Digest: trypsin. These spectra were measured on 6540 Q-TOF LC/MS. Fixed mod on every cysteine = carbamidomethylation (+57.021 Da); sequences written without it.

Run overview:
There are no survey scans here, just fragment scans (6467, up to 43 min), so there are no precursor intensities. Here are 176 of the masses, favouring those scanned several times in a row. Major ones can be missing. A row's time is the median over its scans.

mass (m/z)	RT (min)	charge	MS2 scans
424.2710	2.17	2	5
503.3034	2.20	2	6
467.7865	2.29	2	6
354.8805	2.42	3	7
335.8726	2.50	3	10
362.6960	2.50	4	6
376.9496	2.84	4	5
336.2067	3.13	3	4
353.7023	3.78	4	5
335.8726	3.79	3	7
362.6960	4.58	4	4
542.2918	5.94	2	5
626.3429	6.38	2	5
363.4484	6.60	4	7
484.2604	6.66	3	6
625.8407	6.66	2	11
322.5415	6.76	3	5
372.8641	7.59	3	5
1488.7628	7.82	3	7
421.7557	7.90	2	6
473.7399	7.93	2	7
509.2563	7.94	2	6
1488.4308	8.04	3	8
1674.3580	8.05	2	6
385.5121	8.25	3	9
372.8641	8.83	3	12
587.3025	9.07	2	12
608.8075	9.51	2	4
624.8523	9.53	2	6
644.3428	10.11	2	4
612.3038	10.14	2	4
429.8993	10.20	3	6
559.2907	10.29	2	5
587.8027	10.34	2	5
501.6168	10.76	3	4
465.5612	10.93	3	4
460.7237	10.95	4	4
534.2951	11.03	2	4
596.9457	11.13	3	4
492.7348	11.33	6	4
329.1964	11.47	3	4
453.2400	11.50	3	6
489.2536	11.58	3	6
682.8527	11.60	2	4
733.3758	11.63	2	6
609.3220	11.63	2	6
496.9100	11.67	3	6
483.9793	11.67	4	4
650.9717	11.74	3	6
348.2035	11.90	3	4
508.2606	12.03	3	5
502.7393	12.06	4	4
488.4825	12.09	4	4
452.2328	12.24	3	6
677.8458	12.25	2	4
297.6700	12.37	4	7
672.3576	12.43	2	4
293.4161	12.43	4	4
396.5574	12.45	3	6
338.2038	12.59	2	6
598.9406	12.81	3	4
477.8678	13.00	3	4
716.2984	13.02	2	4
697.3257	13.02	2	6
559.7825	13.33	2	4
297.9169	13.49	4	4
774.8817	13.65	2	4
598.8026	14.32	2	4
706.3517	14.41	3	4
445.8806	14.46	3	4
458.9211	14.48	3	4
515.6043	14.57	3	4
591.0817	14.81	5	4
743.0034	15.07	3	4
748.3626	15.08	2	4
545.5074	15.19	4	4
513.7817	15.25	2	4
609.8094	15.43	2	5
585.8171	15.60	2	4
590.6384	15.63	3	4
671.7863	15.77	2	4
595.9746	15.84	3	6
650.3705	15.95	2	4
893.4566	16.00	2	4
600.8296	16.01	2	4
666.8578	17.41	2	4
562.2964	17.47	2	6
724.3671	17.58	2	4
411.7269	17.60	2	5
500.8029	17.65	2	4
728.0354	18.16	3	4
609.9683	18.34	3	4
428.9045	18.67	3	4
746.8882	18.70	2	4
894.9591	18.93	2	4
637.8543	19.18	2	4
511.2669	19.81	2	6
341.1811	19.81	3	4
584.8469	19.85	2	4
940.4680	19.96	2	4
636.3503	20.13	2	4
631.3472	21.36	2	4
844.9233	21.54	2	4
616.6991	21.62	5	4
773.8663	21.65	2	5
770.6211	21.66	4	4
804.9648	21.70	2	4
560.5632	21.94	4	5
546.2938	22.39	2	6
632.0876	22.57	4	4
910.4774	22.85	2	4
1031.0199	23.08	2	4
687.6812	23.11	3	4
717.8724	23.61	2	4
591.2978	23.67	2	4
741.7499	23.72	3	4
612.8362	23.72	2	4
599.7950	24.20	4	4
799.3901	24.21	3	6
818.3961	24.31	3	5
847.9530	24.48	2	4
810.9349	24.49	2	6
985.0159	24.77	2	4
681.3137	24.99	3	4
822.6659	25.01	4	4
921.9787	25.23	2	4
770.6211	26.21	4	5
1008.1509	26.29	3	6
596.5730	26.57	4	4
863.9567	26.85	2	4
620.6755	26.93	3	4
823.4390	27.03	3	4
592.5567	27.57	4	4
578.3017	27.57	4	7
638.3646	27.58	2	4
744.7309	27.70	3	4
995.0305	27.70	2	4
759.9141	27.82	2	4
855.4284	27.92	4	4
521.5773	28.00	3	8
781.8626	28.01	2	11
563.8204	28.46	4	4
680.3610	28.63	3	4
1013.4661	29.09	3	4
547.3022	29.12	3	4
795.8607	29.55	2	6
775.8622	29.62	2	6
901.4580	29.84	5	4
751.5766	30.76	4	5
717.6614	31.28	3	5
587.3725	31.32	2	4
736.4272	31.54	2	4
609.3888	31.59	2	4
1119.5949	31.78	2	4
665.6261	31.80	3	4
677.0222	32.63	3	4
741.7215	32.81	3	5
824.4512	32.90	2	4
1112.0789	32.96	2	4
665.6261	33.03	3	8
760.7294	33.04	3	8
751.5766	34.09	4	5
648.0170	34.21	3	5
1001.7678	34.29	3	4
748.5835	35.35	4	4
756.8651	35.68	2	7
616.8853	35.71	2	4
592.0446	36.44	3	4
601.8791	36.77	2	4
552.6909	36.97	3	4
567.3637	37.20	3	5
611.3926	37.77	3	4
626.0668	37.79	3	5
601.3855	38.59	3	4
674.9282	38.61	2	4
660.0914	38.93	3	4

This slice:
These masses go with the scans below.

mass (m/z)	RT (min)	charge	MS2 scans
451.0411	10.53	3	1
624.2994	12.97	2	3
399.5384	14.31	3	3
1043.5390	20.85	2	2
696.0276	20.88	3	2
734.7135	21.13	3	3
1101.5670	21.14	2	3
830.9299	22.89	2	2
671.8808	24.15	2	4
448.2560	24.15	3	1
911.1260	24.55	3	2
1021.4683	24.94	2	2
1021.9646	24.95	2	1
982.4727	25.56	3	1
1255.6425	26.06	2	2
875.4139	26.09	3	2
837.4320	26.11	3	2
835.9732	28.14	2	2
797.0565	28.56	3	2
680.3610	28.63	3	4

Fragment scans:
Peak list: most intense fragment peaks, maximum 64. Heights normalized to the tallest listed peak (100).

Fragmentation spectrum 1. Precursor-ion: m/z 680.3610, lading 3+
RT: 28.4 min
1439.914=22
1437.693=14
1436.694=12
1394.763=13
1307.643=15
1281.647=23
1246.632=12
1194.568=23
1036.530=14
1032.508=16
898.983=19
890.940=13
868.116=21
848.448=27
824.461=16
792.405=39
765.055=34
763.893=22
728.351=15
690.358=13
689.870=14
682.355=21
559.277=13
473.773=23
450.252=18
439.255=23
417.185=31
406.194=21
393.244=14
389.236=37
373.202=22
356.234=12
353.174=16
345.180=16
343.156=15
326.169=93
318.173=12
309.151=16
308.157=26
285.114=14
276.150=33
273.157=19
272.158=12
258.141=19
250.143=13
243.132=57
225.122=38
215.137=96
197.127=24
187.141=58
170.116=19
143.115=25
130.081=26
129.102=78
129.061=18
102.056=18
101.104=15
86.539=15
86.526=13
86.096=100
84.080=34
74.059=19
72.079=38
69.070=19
Peptide: EITLGFVDLLRDDYIEK (prob. 90%)
Peaks accounted for: immonium V 72.079 | y1++ 74.059 | immonium K-NH3 84.080 | immonium L/I 86.096 | a1+ 102.056 | y1-H2O+ 129.102 | a2+ 215.137 | b2-H2O+ 225.122 | b2+ 243.132 | y2-H2O+ 258.141 | internal TLG 272.158 | y2+ 276.150 | b3-H2O+ 326.169 | y3+ 389.236 | internal YIE 406.194 | b4-H2O+ 439.255 | y11++ 689.870 | y14++ 848.448 | y15++ 898.983

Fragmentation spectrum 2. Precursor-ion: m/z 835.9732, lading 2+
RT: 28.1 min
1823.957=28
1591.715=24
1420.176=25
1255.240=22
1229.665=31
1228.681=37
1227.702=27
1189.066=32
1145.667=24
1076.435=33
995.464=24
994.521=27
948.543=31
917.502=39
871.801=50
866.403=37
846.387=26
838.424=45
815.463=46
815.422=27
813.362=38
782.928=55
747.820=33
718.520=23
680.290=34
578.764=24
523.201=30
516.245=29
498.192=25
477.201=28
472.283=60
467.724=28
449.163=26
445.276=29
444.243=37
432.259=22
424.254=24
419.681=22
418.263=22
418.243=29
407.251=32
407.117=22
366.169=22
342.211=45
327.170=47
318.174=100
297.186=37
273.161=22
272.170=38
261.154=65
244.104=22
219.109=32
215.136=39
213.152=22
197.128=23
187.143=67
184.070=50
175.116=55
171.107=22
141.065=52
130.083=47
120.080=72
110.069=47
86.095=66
Peptide: VAFVLIDGLGDVSLPR (prob. 90%)
Peaks accounted for: immonium L/I 86.095 | immonium F 120.080 | y1+ 175.116 | y2+ 272.170 | y4+ 472.283 | b8+ 815.463

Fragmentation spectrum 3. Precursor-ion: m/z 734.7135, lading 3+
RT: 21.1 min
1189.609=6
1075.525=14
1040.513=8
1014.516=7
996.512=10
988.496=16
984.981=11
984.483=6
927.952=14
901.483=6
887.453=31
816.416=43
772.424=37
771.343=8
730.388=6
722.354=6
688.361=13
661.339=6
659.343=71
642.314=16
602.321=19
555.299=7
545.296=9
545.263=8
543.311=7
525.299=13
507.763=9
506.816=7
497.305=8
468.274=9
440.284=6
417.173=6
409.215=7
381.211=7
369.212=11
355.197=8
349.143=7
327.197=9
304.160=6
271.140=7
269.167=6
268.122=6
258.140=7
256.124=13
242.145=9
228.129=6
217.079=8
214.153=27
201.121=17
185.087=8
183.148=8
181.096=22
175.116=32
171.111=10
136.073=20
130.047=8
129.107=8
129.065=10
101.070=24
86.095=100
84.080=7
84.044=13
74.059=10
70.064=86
Peptide: IPSAVGYQPTLSTDLGGLQER (prob. 99%)
Peaks accounted for: immonium P 70.064 | immonium T 74.059 | immonium E-H2O 84.044 | immonium L/I 86.095 | immonium Q 101.070 | immonium Y 136.073 | internal AV 171.111 | y1+ 175.116 | a2+ 183.148 | internal LS 201.121 | internal LQ-CO 214.153 | internal TD 217.079 | internal LQ 242.145 | y2+ 304.160 | internal PSAV 355.197 | b4+ 369.212 | a5+ 440.284 | b5+ 468.274 | a6+ 497.305 | b6+ 525.299 | y4+ 545.296 | y5+ 602.321 | y6-NH3+ 642.314 | y6+ 659.343 | b7+ 688.361 | y7+ 772.424 | b8+ 816.416 | y8+ 887.453 | y9+ 988.496 | y19++ 996.512 | b10+ 1014.516 | y10+ 1075.525

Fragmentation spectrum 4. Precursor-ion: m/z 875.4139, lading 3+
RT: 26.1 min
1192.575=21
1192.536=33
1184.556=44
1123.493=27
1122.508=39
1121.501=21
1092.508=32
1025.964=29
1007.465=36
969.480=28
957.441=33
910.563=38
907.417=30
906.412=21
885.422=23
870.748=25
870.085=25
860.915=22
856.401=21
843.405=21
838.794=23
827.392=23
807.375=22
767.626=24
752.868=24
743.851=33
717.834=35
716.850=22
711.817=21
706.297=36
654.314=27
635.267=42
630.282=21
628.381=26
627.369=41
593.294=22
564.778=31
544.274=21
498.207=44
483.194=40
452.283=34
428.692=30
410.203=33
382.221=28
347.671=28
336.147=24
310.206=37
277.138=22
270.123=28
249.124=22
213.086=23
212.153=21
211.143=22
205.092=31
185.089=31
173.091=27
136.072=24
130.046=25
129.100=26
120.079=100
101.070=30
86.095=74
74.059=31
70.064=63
Peptide: PIVMHDYLTGGFTANTSLAHYCR (prob. 99%)
Peaks accounted for: immonium P 70.064 | immonium T 74.059 | immonium L/I 86.095 | immonium F 120.079 | immonium Y 136.072 | b2+ 211.143 | b3+ 310.206 | y6++ 410.203 | y3+ 498.207 | y4+ 635.267 | y5+ 706.297 | y12-H2O++ 711.817 | b13++ 716.850 | b7+ 856.401 | y7+ 906.412 | y17-H2O++ 957.441 | b8+ 969.480 | y8+ 1007.465 | y19++ 1092.508 | y9+ 1121.501 | b11+ 1184.556 | y10+ 1192.536

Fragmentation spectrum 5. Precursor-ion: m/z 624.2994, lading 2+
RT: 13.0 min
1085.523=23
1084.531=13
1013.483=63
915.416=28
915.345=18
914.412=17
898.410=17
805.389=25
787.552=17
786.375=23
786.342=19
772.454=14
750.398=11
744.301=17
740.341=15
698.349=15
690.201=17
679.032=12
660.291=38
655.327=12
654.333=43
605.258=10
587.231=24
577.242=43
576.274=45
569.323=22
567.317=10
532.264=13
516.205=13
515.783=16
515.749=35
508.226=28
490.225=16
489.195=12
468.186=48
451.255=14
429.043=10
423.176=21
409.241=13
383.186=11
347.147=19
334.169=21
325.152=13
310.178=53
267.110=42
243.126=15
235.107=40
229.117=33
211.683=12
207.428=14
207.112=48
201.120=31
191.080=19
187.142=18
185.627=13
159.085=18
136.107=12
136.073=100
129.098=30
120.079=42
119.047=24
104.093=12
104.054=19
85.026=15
Peptide: YAVEMSSAVYK (prob. 99%)
Peaks accounted for: immonium M 104.054 | immonium Y 136.073 | a2+ 207.112 | b2+ 235.107 | y2+ 310.178 | b3+ 334.169 | y3+ 409.241 | y5+ 567.317 | y6+ 654.333 | y8+ 914.412 | y9+ 1013.483 | y10+ 1084.531

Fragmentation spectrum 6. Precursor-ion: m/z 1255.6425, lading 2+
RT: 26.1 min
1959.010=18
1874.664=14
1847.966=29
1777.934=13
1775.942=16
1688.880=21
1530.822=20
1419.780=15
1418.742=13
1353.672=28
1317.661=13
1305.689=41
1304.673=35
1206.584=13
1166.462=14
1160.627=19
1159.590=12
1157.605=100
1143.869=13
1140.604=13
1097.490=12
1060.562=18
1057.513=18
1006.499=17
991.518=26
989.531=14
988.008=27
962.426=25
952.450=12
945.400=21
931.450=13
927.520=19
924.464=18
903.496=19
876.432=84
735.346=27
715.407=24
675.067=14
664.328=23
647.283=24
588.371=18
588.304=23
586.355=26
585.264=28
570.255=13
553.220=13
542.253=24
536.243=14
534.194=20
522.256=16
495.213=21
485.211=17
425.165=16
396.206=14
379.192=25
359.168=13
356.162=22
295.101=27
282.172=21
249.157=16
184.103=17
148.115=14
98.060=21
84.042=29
Peptide: LYQMQASGTLLFPAINVNDSVTK (prob. 90%)
Peaks accounted for: a2+ 249.157 | b4+ 536.243 | b5-NH3+ 647.283 | b6+ 735.346 | y8+ 876.432 | b9-H2O+ 962.426 | y19++ 988.008 | y9+ 989.531 | y10+ 1060.562 | y11-NH3+ 1140.604 | y11+ 1157.605 | y12+ 1304.673 | b12+ 1353.672 | y14+ 1530.822 | y16+ 1688.880 | y17+ 1775.942 | b17+ 1847.966

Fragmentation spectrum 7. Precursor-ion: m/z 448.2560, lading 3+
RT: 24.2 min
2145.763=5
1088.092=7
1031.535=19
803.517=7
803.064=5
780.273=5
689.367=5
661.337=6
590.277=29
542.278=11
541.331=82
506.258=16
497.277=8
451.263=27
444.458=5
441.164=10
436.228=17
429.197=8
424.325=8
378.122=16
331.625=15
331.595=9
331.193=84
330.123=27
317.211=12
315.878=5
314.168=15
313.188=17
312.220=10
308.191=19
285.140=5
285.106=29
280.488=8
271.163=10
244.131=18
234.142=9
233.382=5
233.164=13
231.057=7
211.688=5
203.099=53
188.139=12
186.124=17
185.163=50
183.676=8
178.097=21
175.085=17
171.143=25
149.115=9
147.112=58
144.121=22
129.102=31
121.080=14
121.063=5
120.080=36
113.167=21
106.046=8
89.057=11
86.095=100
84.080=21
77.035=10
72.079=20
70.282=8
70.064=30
Peptide: LVVDDFLPLPSK (prob. 99%)
Peaks accounted for: immonium P 70.064 | immonium V 72.079 | immonium K-NH3 84.080 | immonium L/I 86.095 | immonium F 120.080 | y1-H2O+ 129.102 | y1+ 147.112 | a2+ 185.163 | y2+ 234.142 | y3-H2O+ 313.188 | y3-NH3+ 314.168 | y3+ 331.193 | internal VVDD 429.197 | y5+ 541.331 | b5+ 542.278 | y9+ 1031.535

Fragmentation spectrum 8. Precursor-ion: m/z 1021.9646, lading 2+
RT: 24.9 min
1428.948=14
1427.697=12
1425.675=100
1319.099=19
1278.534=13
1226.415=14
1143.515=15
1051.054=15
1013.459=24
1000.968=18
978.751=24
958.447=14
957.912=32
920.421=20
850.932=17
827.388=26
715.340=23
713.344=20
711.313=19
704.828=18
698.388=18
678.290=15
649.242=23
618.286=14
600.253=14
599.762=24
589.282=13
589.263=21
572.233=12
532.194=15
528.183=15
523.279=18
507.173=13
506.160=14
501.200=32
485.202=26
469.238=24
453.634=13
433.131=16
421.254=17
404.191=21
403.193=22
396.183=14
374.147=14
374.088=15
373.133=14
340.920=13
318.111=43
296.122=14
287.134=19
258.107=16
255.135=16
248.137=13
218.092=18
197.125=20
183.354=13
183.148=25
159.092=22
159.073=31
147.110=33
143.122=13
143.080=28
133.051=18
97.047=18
Peptide: ADMDALPIQEMVEWEHK at M+1 (prob. 35%)
Peaks accounted for: y1+ 147.110 | a2+ 159.073 | immonium W 159.092 | b3+ 318.111 | y3-NH3+ 396.183 | b4+ 433.131 | y9-NH3++ 599.762 | y11-NH3++ 704.828 | y5-NH3+ 711.313 | y11++ 713.344 | b8+ 827.388 | y7+ 958.447 | y11+ 1425.675

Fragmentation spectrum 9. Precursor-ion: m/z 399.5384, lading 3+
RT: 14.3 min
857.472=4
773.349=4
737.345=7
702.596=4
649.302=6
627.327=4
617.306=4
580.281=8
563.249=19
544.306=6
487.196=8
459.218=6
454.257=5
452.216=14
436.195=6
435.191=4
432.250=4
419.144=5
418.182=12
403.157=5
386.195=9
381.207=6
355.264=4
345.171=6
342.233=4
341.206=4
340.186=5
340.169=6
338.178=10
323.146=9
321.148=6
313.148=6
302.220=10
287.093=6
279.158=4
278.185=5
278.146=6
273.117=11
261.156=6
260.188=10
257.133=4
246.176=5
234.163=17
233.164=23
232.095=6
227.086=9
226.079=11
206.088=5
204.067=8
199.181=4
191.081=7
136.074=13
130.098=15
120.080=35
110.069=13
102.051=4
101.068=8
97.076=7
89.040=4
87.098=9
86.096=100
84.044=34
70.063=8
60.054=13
Peptide: IFENLQNYR (prob. 90%)
Peaks accounted for: immonium E-H2O 84.044 | immonium L/I 86.096 | immonium L/I M+1 87.098 | immonium F 120.080 | immonium Y 136.074 | a2+ 233.164 | b2+ 261.156 | y2+ 338.178 | y3-NH3+ 435.191 | y3+ 452.216 | y4-NH3+ 563.249 | y4+ 580.281

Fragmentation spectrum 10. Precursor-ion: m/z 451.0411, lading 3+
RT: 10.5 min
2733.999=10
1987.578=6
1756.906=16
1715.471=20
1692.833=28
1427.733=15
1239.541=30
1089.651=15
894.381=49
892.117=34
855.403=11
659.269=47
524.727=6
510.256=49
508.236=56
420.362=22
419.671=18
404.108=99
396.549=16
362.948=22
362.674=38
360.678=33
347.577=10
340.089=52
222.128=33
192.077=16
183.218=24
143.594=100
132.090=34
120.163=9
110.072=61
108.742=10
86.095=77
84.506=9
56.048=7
Peptide: unknown

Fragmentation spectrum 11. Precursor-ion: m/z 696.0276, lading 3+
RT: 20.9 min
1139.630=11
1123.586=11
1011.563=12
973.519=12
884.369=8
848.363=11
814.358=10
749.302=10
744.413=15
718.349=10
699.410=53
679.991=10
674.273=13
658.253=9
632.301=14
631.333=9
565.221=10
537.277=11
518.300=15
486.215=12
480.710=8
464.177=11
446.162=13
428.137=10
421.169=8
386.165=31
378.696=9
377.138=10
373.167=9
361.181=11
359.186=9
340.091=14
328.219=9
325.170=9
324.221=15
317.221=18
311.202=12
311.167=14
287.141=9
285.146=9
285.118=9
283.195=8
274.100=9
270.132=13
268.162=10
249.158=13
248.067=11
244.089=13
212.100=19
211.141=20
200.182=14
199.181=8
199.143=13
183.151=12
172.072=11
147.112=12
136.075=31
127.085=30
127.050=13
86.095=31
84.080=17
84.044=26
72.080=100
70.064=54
Peptide: VGDGFSEGVVQGPLINEAAVK (prob. 90%)
Peaks accounted for: immonium P 70.064 | immonium V 72.080 | immonium E-H2O 84.044 | immonium K-NH3 84.080 | immonium L/I 86.095 | y1+ 147.112 | internal GPL 268.162 | internal SEG 274.100 | y3+ 317.221 | internal SEGV 373.167 | internal NEAA 386.165 | internal GFSE 421.169 | y6+ 631.333 | b7-H2O+ 674.273 | y7+ 744.413 | b8+ 749.302 | b9+ 848.363 | y10+ 1011.563 | y11+ 1139.630

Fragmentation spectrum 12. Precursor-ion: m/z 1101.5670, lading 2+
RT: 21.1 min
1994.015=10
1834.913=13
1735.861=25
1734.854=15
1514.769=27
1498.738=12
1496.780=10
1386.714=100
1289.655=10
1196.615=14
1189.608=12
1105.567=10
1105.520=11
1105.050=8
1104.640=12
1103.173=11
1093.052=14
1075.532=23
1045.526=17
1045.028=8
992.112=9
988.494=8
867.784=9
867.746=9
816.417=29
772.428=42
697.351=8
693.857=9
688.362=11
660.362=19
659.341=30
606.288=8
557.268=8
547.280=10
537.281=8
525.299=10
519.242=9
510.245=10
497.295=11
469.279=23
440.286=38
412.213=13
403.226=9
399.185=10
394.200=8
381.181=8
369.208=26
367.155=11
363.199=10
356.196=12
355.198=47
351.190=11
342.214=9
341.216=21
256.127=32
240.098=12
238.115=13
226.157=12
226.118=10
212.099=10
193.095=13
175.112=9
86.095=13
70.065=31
Same neutral mass as scan 3, in a different charge state and at about the same time. Recurring here: scan 3's b4+, b6+, b7+, b8+, y6+, y7+, y9+ and y10+.
Peptide: IPSAVGYQPTLSTDLGGLQER (prob. 99%)
Peaks accounted for: immonium P 70.065 | immonium L/I 86.095 | internal QP 226.118 | internal PSA-H2O 238.115 | internal PSA 256.127 | a4+ 341.216 | internal PSAV 355.198 | b4+ 369.208 | internal PSAVG 412.213 | b6+ 525.299 | y6+ 659.341 | a7+ 660.362 | b7+ 688.362 | y13++ 693.857 | y7+ 772.428 | b8+ 816.417 | y9+ 988.494 | y20++ 1045.028 | y20++ M+1 1045.526 | y10+ 1075.532 | parent-NH3++ 1093.052 | b12-H2O+ 1196.615 | y12+ 1289.655 | y13+ 1386.714 | y14-H2O+ 1496.780 | y14+ 1514.769 | y16+ 1734.854 | y16+ M+1 1735.861

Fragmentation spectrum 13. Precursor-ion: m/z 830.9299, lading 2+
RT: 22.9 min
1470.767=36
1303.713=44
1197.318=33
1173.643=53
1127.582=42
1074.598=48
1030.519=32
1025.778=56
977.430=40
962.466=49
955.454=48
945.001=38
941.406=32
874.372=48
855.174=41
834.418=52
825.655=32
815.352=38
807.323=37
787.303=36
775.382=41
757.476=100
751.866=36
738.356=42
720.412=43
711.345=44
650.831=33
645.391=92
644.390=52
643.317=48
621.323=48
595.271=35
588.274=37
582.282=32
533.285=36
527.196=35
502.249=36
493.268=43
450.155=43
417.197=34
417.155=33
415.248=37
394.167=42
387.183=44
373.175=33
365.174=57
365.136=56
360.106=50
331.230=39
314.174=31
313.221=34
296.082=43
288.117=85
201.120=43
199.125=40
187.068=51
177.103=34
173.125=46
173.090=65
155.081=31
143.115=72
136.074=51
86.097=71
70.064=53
Peptide: ATDSEATEVIIEAALK (prob. 90%)
Peaks accounted for: immonium L/I 86.097 | b2-H2O+ 155.081 | b2+ 173.090 | b3+ 288.117 | y3-H2O+ 313.221 | y3+ 331.230 | y6+ 644.390 | y7+ 757.476 | b8-H2O+ 787.303 | y14-H2O+ 1470.767

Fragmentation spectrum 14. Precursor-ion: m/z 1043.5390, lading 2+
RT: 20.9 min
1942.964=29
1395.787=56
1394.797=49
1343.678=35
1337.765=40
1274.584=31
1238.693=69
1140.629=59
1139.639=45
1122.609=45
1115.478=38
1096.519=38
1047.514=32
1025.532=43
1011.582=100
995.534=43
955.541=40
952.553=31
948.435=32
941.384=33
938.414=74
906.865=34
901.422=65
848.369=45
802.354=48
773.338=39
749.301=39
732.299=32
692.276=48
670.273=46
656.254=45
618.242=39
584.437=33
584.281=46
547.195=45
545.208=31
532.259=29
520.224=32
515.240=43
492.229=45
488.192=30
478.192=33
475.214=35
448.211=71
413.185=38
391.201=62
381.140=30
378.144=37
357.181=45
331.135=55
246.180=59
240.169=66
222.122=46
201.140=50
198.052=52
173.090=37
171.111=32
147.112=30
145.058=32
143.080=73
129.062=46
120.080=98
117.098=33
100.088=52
Same neutral mass as scan 11, at another charge and at about the same time. Recurring here: scan 11's b8+, b9+, y1+, y10+ and y11+.
Peptide: VGDGFSEGVVQGPLINEAAVK (prob. 90%)
Peaks accounted for: immonium F 120.080 | y1+ 147.112 | y2+ 246.180 | b7+ 692.276 | b8+ 749.301 | b9+ 848.369 | y10+ 1011.582 | b12-NH3+ 1115.478 | y11-NH3+ 1122.609 | y11+ 1139.639 | y12+ 1238.693 | y13+ 1337.765 | y14+ 1394.797

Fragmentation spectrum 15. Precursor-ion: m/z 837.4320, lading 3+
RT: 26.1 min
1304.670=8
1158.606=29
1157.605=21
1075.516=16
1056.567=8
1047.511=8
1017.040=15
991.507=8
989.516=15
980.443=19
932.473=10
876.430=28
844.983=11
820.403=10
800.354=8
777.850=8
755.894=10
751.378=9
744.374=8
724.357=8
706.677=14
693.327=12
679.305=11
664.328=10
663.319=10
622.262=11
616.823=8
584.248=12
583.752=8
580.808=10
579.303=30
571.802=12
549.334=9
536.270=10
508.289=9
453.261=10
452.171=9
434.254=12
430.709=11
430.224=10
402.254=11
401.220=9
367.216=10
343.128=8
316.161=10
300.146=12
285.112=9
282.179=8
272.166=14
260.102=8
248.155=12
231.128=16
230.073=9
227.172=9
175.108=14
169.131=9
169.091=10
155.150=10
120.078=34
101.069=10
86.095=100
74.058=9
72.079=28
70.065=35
Same neutral mass as scan 6, in a different charge state and at about the same time. Recurring here: that scan's y8+, y9+, y11+ and y12+.
Peptide: LYQMQASGTLLFPAINVNDSVTK (prob. 90%)
Peaks accounted for: immonium P 70.065 | immonium V 72.079 | y1++ 74.058 | immonium L/I 86.095 | immonium Q 101.069 | immonium F 120.078 | internal LL 227.172 | internal ND 230.073 | y2-NH3+ 231.128 | y2+ 248.155 | internal QM 260.102 | internal PAI 282.179 | internal FPA 316.161 | y4+ 434.254 | y11++ 579.303 | y6+ 663.319 | y7-H2O+ 744.374 | y8+ 876.430 | b9+ 980.443 | y9+ 989.516 | b10-H2O+ 1075.516 | y11+ 1157.605 | y11+ M+1 1158.606 | y12+ 1304.670

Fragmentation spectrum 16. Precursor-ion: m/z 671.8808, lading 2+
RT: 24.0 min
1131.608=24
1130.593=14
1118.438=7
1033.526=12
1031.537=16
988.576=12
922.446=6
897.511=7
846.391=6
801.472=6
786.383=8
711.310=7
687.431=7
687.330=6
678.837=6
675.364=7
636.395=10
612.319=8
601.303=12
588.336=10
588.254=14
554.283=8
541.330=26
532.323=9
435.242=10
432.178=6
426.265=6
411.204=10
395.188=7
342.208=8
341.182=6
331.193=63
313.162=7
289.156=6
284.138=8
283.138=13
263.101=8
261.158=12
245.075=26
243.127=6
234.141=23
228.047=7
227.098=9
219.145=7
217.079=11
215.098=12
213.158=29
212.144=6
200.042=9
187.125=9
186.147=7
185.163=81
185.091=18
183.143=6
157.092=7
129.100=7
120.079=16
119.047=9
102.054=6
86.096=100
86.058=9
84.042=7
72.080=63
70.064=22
The same neutral mass as scan 7, at another charge and at about the same time. The peaks in common include that scan's y2+, y3+, y5+ and y9+.
Peptide: LVVDDFLPLPSK (prob. 99%)
Peaks accounted for: immonium P 70.064 | immonium V 72.080 | immonium L/I 86.096 | immonium F 120.079 | y1-H2O+ 129.100 | internal PS 185.091 | a2+ 185.163 | b2+ 213.158 | internal VD 215.098 | y2+ 234.141 | internal FL 261.158 | internal DF 263.101 | y3+ 331.193 | y4-H2O+ 426.265 | y5+ 541.330 | y6-H2O+ 636.395 | y7+ 801.472 | y9+ 1031.537 | y10+ 1130.593

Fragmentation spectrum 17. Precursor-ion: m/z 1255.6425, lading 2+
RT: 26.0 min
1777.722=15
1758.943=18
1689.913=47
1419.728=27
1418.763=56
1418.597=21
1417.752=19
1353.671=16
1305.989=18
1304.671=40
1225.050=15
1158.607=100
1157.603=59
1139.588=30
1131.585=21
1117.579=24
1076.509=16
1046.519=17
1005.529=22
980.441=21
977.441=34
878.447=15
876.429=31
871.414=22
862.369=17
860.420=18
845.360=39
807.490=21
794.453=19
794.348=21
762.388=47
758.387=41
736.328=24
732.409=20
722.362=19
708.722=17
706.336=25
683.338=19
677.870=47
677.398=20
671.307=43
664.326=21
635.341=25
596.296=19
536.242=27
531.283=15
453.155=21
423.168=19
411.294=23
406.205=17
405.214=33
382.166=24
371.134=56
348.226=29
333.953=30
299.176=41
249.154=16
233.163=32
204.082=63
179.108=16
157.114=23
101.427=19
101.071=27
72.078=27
The same precursor as scan 6 and at about the same time. Recurring here: scan 6's b12+, y8+, y11+ and y12+.
Peptide: LYQMQASGTLLFPAINVNDSVTK (prob. 90%)
Peaks accounted for: immonium V 72.078 | immonium Q 101.071 | a2+ 249.154 | internal YQM 423.168 | y7+ 762.388 | b8-NH3+ 862.369 | y8+ 876.429 | b9+ 980.441 | y11-H2O+ 1139.588 | y11+ 1157.603 | y12+ 1304.671 | b12+ 1353.671 | y13+ 1417.752

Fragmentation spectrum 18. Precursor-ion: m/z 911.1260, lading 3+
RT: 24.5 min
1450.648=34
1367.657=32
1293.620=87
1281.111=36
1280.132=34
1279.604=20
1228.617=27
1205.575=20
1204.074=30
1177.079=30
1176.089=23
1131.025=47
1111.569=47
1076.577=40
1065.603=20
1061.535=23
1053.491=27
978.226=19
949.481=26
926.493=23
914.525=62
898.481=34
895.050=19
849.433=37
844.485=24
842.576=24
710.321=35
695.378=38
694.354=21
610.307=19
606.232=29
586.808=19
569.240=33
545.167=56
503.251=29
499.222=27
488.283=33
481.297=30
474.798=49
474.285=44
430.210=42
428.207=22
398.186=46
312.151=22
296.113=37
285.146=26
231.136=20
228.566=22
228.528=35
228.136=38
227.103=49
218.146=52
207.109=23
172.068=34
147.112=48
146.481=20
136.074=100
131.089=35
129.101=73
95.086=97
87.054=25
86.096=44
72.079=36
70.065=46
Peptide: LNVVAPWREWDITGREDAIEYAK (prob. 90%)
Peaks accounted for: immonium P 70.065 | immonium V 72.079 | immonium L/I 86.096 | y1-H2O+ 129.101 | immonium Y 136.074 | y1+ 147.112 | y2+ 218.146 | b2+ 228.136 | b9+ 1065.603 | b19++ 1111.569 | b20++ 1176.089

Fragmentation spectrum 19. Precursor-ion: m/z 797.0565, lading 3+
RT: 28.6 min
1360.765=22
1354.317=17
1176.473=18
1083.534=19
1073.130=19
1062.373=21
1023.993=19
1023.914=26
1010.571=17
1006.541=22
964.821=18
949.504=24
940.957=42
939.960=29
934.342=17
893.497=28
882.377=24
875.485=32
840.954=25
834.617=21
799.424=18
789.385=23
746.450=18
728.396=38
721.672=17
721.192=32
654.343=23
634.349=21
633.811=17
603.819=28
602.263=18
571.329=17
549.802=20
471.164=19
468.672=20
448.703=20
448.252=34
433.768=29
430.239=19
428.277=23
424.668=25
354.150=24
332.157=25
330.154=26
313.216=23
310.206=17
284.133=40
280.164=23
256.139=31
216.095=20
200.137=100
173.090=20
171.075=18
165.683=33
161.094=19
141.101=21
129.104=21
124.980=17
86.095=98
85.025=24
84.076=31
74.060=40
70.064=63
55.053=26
Peptide: NLPWECTEEELIELGKPFGK (prob. 90%)
Peaks accounted for: immonium P 70.064 | y1++ 74.060 | immonium L/I 86.095 | a2+ 200.137 | y5-NH3++ 280.164 | y4-H2O+ 430.239 | y4+ 448.252 | y7+ 746.450 | y8+ 875.485 | y16++ 939.960 | y17-H2O++ 1023.993

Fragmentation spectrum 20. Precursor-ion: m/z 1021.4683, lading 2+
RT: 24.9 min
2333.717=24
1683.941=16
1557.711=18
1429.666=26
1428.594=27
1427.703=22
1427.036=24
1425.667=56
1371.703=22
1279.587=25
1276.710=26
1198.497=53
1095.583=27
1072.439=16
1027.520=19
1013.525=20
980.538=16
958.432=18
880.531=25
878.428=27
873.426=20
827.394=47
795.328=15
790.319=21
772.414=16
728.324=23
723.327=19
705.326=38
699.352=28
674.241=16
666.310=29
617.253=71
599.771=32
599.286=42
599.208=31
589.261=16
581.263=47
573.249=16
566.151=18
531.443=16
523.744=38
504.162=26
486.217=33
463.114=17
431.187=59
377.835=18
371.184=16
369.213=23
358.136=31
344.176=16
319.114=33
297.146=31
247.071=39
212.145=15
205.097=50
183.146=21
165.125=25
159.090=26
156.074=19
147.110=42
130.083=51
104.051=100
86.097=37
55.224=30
Peptide: ADMDALPIQEMVEWEHK (prob. 90%)
Peaks accounted for: immonium L/I 86.097 | immonium M 104.051 | y1-NH3+ 130.083 | y1+ 147.110 | immonium W 159.090 | a6+ 589.261 | y4+ 599.286 | b6+ 617.253 | y5+ 728.324 | b8+ 827.394 | y7+ 958.432 | b11-NH3+ 1198.497 | y11+ 1425.667

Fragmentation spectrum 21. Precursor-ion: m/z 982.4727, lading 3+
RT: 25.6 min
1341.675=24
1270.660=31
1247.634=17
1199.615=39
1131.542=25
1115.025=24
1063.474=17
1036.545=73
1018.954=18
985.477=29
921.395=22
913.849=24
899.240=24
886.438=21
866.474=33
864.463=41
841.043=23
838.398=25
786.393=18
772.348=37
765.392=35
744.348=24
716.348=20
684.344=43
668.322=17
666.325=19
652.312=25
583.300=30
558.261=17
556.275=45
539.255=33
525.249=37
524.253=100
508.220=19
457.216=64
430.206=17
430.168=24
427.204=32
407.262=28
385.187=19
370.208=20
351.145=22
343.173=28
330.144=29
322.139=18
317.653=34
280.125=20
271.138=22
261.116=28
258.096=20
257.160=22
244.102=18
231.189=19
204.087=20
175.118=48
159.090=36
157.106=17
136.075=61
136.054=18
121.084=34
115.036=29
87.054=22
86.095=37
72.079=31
Peptide: WGVNVQPYSGSPANFAAYTAVLQPHDR (prob. 99%)
Peaks accounted for: immonium V 72.079 | immonium L/I 86.095 | immonium N 87.054 | immonium Y 136.075 | y1-H2O+ 157.106 | immonium W 159.090 | y1+ 175.118 | b2+ 244.102 | internal GVN 271.138 | y5-H2O++ 317.653 | b3+ 343.173 | internal GVNV 370.208 | y3+ 427.204 | internal PANF 430.206 | b4+ 457.216 | y4+ 524.253 | b5-NH3+ 539.255 | b5+ 556.275 | y5+ 652.312 | b6-H2O+ 666.325 | b6+ 684.344 | y6+ 765.392 | y7+ 864.463 | y9+ 1036.545 | y21++ 1131.542 | y10+ 1199.615 | y11+ 1270.660 | y12+ 1341.675

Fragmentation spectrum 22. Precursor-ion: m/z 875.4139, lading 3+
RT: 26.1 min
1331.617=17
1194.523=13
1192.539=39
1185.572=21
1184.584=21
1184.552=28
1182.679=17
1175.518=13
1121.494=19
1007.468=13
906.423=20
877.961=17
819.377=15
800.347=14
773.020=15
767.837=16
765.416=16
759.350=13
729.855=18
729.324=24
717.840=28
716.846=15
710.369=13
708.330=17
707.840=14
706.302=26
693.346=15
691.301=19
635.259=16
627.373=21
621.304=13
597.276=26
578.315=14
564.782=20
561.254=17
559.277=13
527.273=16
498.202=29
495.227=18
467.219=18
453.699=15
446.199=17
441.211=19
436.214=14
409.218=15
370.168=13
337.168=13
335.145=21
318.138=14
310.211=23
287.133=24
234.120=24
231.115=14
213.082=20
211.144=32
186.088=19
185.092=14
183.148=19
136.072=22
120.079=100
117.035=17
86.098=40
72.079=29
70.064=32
The same precursor as scan 4 and at about the same time. The peaks in common include scan 4's b13++, y3+, y4+, y5+, y7+, y8+, y9+ and y10+.
Peptide: PIVMHDYLTGGFTANTSLAHYCR (prob. 99%)
Peaks accounted for: immonium P 70.064 | immonium V 72.079 | immonium L/I 86.098 | immonium F 120.079 | a2+ 183.148 | internal AN 186.088 | b2+ 211.144 | internal VM 231.115 | internal TAN 287.133 | b3+ 310.211 | y4++ 318.138 | y2+ 335.145 | internal SLAH 409.218 | y8-H2O++ 495.227 | y3+ 498.202 | y9++ 561.254 | b5+ 578.315 | y4+ 635.259 | b6+ 693.346 | y5+ 706.302 | b13-H2O++ 707.840 | b13++ 716.846 | y6+ 819.377 | y7+ 906.423 | y8+ 1007.468 | y9+ 1121.494 | y10-NH3+ 1175.518 | b11+ 1184.584 | y10+ 1192.539 | b12+ 1331.617

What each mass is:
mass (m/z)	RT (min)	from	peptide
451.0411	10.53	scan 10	unknown
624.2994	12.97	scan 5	YAVEMSSAVYK
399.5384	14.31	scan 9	IFENLQNYR
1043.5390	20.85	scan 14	VGDGFSEGVVQGPLINEAAVK
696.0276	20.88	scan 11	VGDGFSEGVVQGPLINEAAVK
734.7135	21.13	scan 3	IPSAVGYQPTLSTDLGGLQER
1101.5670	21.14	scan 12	IPSAVGYQPTLSTDLGGLQER
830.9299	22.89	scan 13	ATDSEATEVIIEAALK
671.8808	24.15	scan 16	LVVDDFLPLPSK
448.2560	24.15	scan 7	LVVDDFLPLPSK
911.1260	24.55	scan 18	LNVVAPWREWDITGREDAIEYAK
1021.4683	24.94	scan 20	ADMDALPIQEMVEWEHK
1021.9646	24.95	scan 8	ADMDALPIQEMVEWEHK at M+1 (only a guess)
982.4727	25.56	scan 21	WGVNVQPYSGSPANFAAYTAVLQPHDR
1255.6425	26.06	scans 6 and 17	LYQMQASGTLLFPAINVNDSVTK
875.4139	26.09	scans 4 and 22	PIVMHDYLTGGFTANTSLAHYCR
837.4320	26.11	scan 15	LYQMQASGTLLFPAINVNDSVTK
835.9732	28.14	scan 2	VAFVLIDGLGDVSLPR
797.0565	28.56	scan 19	NLPWECTEEELIELGKPFGK
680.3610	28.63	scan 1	EITLGFVDLLRDDYIEK